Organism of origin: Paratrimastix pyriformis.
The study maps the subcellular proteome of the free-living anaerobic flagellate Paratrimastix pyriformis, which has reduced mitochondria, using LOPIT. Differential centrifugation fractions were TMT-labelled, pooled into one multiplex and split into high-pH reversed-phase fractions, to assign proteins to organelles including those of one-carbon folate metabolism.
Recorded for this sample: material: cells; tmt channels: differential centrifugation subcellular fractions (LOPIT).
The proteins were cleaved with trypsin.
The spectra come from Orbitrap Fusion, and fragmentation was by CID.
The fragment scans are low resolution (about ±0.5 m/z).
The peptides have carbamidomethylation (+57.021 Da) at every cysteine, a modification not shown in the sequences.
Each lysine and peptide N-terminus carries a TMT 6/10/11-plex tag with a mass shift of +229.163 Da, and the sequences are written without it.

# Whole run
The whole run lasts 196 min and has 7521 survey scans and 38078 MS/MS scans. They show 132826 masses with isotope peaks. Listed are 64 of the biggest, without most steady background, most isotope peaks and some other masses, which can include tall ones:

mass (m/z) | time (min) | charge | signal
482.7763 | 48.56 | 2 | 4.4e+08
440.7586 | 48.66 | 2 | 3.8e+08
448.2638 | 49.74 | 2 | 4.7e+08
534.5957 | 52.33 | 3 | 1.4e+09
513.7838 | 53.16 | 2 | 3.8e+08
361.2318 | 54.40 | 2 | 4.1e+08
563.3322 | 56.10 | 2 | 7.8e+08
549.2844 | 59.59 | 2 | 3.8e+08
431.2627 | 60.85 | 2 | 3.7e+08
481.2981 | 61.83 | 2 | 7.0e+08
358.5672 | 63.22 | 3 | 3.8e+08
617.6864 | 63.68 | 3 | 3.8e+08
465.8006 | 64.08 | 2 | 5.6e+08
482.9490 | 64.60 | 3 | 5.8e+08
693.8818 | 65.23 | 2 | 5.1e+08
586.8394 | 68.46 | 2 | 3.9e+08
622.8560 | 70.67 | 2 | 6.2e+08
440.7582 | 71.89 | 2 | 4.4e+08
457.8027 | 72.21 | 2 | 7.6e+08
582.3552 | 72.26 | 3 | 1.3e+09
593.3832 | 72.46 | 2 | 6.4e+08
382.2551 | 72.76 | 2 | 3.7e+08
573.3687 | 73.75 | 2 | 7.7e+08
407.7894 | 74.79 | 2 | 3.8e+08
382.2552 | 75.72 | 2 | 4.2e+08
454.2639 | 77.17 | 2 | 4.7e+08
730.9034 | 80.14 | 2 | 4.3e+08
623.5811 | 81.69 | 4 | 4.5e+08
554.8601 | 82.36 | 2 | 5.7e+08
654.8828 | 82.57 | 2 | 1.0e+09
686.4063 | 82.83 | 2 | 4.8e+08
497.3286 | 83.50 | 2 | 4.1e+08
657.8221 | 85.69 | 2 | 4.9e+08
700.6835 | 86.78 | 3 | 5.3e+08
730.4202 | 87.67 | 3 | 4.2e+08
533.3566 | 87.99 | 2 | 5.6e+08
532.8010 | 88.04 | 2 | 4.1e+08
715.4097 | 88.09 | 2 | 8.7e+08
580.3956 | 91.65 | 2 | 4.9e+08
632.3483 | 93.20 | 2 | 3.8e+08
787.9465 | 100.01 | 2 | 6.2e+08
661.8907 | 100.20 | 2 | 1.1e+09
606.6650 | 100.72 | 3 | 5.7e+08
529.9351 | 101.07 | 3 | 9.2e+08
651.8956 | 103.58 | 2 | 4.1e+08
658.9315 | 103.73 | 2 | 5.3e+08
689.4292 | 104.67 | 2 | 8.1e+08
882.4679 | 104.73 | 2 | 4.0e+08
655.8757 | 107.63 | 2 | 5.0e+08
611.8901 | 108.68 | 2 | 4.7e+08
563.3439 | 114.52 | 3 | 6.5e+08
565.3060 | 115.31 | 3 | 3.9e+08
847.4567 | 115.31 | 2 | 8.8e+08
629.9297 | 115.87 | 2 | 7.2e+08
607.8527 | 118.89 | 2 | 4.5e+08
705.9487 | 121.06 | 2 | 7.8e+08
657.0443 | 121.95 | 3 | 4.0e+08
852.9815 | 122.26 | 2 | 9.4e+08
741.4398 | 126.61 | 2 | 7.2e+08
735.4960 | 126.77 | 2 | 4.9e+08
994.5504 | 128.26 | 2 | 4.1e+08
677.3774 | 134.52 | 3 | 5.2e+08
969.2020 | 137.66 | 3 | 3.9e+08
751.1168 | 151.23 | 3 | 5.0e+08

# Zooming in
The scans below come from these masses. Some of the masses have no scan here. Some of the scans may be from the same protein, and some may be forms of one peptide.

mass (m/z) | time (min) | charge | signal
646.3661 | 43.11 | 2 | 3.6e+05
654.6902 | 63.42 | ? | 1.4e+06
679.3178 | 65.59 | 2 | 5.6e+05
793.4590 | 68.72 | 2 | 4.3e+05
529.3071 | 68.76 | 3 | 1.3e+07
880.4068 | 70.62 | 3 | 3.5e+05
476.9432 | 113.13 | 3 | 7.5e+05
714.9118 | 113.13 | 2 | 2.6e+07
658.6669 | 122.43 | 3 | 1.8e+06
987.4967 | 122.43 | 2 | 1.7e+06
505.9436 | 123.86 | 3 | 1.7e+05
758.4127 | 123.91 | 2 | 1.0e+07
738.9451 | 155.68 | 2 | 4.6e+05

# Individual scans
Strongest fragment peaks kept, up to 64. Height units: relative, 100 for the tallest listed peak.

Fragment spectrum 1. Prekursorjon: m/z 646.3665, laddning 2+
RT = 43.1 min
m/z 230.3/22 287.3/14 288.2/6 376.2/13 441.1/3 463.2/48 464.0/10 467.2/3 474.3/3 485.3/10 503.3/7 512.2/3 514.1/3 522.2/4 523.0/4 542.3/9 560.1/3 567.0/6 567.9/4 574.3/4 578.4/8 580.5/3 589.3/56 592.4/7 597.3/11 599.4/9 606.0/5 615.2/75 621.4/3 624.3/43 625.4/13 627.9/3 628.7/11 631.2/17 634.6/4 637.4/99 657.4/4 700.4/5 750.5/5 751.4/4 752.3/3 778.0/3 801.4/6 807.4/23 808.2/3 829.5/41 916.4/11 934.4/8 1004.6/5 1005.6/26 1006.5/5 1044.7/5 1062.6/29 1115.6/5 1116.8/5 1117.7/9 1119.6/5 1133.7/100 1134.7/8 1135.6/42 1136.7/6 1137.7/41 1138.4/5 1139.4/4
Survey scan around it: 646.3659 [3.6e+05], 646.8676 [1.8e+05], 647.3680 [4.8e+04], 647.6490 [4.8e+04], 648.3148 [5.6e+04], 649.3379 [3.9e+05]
Ions assigned: none
Putative peptide: no peptide assigned

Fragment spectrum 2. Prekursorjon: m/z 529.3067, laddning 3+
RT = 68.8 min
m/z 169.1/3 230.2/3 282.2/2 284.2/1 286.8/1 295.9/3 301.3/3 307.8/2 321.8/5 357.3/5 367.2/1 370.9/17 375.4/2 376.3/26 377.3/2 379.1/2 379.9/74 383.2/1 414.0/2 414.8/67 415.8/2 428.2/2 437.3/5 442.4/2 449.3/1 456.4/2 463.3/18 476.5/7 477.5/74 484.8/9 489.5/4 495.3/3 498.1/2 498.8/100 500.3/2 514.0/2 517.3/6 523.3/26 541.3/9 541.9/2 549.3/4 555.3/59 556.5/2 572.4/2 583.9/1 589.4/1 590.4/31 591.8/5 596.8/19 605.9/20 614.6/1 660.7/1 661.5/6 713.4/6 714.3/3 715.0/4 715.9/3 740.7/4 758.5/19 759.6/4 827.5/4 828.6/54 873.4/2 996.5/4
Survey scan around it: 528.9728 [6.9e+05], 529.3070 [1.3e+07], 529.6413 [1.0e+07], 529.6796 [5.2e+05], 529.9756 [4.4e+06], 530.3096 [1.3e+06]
Ions assigned: y1 376.3, y2 477.5, y3 590.4, y3²⁺ 295.9, y4 661.5, y5 758.5, y5²⁺ 379.9, y6²⁺ 437.3, b1 367.2, b2 495.3, b3²⁺ 321.8, b4 713.4, b4²⁺ 357.3, b5 828.6, b5²⁺ 414.8, b6²⁺ 463.3, b7 996.5, b7²⁺ 498.8, b8²⁺ 555.3, b9²⁺ 605.9, y3-H2O 572.4, y5-H2O²⁺ 370.9, b9-H2O²⁺ 596.8, precursor-H2O³⁺ 523.3, y1 13C 377.3, b4 13C 714.3, y5 13C 759.6
Putative peptide: HQFADPALTK
ID confidence: confident

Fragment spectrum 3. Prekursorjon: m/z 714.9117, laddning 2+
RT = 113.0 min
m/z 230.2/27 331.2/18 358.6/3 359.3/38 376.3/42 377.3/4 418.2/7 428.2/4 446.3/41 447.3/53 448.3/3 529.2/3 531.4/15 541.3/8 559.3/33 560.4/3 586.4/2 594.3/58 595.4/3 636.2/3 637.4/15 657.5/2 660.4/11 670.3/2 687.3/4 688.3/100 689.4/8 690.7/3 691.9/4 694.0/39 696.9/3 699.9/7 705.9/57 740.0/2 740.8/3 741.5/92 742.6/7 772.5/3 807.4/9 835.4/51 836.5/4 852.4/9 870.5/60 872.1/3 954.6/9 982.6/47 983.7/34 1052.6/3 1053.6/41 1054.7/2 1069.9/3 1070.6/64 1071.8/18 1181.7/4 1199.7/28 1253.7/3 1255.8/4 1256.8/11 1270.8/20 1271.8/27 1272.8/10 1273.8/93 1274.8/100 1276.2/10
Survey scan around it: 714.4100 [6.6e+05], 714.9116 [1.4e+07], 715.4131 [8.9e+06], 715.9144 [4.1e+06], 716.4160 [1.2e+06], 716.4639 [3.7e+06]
Ions assigned: y1 376.3, y2 447.3, y3 594.3, y4 741.5, y5 870.5, y7 1070.6, b1 359.3, b2 446.3, b3 559.3, b4 688.3, b5 835.4, b6 982.6, b7 1053.6, y5-H2O 852.4, y7-H2O 1052.6, b2-H2O 428.2, b3-H2O 541.3, a1 331.2, a2 418.2, a3 531.4, a4 660.4, a5 807.4, a6 954.6, precursor-H2O²⁺ 705.9, y1 13C 377.3, y2 13C 448.3, b3 13C 560.4, y3 13C 595.4, b4 13C 689.4, y4 13C 742.6, b5 13C 836.5, b6 13C 983.7, b7 13C 1054.7, y7 13C 1071.8
Putative peptide: ESLEFFAK
ID confidence: confident

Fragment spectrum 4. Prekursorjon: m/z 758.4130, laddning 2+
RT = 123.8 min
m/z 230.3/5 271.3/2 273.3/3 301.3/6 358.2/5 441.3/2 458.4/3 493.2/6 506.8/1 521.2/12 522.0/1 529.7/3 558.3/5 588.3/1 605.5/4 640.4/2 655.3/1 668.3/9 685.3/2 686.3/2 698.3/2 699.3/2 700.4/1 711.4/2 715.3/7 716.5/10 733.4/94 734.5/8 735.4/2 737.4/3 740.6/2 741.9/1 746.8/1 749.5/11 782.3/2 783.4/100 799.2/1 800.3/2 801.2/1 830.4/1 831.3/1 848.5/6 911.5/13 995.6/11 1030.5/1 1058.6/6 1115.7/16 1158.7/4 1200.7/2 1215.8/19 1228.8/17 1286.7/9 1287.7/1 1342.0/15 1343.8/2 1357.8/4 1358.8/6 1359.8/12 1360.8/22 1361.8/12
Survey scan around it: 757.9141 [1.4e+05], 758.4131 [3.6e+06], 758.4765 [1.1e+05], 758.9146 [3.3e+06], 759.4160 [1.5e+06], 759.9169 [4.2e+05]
Ions assigned: y4 458.4, y5 605.5, y6 733.4, y7 848.5, y8 995.6, y9 1158.7, y10 1215.8, b1 301.3, b2 358.2, b3 521.2, b4 668.3, b5 783.4, b6 911.5, b7 1058.6, b8 1115.7, b9 1228.8, b10 1342.0, y2-NH3 271.3, y6-NH3 716.5, a1 273.3, a3 493.2, a4 640.4, a9 1200.7, precursor-H2O²⁺ 749.5, y6 13C 734.5
Putative peptide: AGYFDQFGIIR
ID confidence: confident

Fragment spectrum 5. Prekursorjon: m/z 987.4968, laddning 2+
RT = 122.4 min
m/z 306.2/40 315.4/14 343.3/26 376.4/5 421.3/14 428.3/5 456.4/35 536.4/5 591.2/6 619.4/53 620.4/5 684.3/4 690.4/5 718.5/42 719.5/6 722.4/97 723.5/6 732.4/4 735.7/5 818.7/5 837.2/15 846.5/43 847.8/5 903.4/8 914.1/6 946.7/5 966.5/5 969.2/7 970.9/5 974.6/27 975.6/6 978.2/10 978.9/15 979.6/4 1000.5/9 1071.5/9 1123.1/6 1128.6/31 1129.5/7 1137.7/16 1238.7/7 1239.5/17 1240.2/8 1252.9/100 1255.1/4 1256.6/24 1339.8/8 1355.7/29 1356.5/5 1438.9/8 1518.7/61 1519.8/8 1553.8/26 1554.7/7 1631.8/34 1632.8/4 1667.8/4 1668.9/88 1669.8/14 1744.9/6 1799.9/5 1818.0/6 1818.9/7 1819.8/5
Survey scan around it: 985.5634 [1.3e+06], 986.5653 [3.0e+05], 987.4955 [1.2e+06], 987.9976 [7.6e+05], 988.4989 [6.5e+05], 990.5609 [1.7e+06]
Ions assigned: y2 306.2, y3 421.3, y6 722.4, y7 837.2, y8 1000.5, y9 1071.5, y10 1128.6, y11 1256.6, y12 1355.7, y13 1518.7, y14 1631.8, b1 343.3, b2 456.4, b3 619.4, b4 718.5, b5 846.5, b7 974.6, b8 1137.7, b10 1339.8, b11 1438.9, b12 1553.8, b13 1668.9, b14 1799.9, y11-NH3 1239.5, a1 315.4, a2 428.3, a4 690.4, a7 946.7, b3 13C 620.4, b4 13C 719.5, y6 13C 723.5, b7 13C 975.6, y10 13C 1129.5, y12 13C 1356.5, y13 13C 1519.8, b12 13C 1554.7, y14 13C 1632.8, b13 13C 1669.8
Putative peptide: LIYVQGAYDSVDDMR
ID confidence: confident

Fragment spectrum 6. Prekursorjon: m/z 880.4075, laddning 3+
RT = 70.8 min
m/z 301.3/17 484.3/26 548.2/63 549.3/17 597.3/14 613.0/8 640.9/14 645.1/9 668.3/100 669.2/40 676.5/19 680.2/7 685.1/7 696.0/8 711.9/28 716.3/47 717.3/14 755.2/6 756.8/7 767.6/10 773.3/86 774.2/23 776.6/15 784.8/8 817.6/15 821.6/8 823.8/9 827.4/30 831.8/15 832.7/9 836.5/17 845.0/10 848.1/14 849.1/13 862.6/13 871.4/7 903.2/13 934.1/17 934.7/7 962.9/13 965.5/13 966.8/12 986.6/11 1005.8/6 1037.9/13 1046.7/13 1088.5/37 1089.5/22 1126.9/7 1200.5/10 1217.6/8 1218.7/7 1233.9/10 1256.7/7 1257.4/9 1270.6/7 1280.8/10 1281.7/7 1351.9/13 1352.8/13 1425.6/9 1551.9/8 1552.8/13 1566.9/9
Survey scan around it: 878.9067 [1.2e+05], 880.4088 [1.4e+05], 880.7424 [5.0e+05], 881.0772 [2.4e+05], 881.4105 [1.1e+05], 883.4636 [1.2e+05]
Ions assigned: y4 548.2, y6 716.3, y7 773.3, y10 1088.5, y11 1217.6, y12²⁺ 645.1, y13²⁺ 680.2, y19²⁺ 986.6, b1 301.3, b5 597.3, b6 668.3, b8 836.5, b9 965.5, b12 1280.8, b12²⁺ 640.9, b13²⁺ 676.5, b14²⁺ 711.9, b15 1551.9, b15²⁺ 776.6, b18²⁺ 934.1, b19²⁺ 962.9, b21²⁺ 1046.7, y7-H2O 755.2, y11-NH3 1200.5, y12-H2O 1270.6, b15-H2O²⁺ 767.6, y4 13C 549.3, b6 13C 669.2, y6 13C 717.3, y7 13C 774.2, y10 13C 1089.5, y11 13C 1218.7, b12 13C 1281.7
Putative peptide: APAGAAPAEGEEAAEGEEGPAPM(ox)ER
ID confidence: confident

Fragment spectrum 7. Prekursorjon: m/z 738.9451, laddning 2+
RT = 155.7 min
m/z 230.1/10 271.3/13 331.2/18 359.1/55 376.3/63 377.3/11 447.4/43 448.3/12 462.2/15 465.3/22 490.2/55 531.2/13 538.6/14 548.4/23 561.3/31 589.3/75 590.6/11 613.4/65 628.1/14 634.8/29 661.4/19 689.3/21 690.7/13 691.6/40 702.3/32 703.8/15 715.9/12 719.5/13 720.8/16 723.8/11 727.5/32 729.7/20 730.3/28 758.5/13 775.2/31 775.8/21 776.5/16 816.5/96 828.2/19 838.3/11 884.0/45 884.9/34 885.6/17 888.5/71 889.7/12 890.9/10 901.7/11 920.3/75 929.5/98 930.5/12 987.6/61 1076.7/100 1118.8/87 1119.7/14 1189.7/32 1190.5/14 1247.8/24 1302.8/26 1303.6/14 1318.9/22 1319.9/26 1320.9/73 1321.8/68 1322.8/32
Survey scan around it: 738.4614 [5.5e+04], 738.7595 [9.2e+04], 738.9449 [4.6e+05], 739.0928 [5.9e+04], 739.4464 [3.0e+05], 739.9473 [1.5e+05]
Ions assigned: y4 548.4, y5 661.4, y6 775.2, y7 888.5, y8 987.6, y9 1118.8, b1 359.1, b2 490.2, b3 589.3, b4 702.3, b5 816.5, b6 929.5, b7 1076.7, b8 1189.7, b9 1302.8, y4-NH3 531.2, a2 462.2, a3 561.3, a1 or y5²⁺ 331.2, precursor-H2O²⁺ 729.7, y7 13C 889.7, b6 13C 930.5, y9 13C 1119.7, b8 13C 1190.5, b9 13C 1303.6
Putative peptide: EMVLNLFILR
ID confidence: confident

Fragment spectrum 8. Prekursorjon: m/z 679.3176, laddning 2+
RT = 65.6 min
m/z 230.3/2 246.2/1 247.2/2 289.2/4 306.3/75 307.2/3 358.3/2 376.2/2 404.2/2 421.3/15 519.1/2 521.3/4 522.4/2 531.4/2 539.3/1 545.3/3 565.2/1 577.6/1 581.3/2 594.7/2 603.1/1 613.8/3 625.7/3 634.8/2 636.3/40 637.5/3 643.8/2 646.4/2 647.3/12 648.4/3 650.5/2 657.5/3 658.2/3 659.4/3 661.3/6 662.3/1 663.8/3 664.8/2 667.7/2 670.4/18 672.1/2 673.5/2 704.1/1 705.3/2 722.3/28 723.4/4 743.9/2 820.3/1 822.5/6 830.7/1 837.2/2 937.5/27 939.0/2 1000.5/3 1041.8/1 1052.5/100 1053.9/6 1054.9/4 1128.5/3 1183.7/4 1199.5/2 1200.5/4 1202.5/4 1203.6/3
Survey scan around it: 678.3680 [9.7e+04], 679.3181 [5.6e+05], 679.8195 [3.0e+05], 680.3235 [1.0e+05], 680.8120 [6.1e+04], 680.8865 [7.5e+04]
Against scan 5, the neutral mass is about 616.36 Da lighter. Recurring here: that scan's y2, y3, y6 and y8. Moved by the same mass: that scan's b8 to 521.3 (b3 here), b10 to 723.4 (b5 here), b11 to 822.5 (b6 here), b12 to 937.5 (b7 here), b13 to 1052.5 (b8 here).
Ions assigned: y2 306.3, y3 421.3, y6 722.3, y8 1000.5, b3 521.3, b4 636.3, b5 723.4, b6 822.5, b7 937.5, b8 1052.5, b9 1183.7, y2-NH3 289.2, precursor-H2O²⁺ 670.4, b4 13C 637.5
Putative peptide: GAYDSVDDMR
ID confidence: confident

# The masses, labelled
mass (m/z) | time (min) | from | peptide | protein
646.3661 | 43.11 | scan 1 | not assigned | -
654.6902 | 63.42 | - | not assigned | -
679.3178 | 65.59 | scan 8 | GAYDSVDDMR | Glucose-6-phosphate 1-dehydrogenase (A0ABQ8UN60)
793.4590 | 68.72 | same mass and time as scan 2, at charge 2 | HQFADPALTK | Ribosome production factor 2 homolog (A0ABQ8UQP0)
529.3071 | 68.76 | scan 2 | HQFADPALTK | Ribosome production factor 2 homolog (A0ABQ8UQP0)
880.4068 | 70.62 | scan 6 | APAGAAPAEGEEAAEGEEGPAPM(ox)ER | Ribosome production factor 2 homolog (A0ABQ8UQP0)
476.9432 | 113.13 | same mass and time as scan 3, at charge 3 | ESLEFFAK | Ribosome production factor 2 homolog (A0ABQ8UQP0)
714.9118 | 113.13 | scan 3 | ESLEFFAK | Ribosome production factor 2 homolog (A0ABQ8UQP0)
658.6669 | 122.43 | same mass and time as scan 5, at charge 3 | LIYVQGAYDSVDDMR | Glucose-6-phosphate 1-dehydrogenase (A0ABQ8UN60)
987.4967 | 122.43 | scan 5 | LIYVQGAYDSVDDMR | Glucose-6-phosphate 1-dehydrogenase (A0ABQ8UN60)
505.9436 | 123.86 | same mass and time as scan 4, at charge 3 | AGYFDQFGIIR | Glucose-6-phosphate 1-dehydrogenase (A0ABQ8UN60)
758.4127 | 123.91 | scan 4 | AGYFDQFGIIR | Glucose-6-phosphate 1-dehydrogenase (A0ABQ8UN60)
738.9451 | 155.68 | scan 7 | EMVLNLFILR | Glucose-6-phosphate 1-dehydrogenase (A0ABQ8UN60)

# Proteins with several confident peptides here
- Scans 2, 3 and 6: 3 peptides of Ribosome production factor 2 homolog (PAPYR_3251, A0ABQ8UQP0). These scans cover residues 87-94, 265-274 and 330-354 of its 431 residues.
- Scans 4, 5, 7 and 8: 4 peptides of Glucose-6-phosphate 1-dehydrogenase (PAPYR_3263, A0ABQ8UN60). These scans cover residues 659-673, 763-772 and 804-814 of its 1077 residues.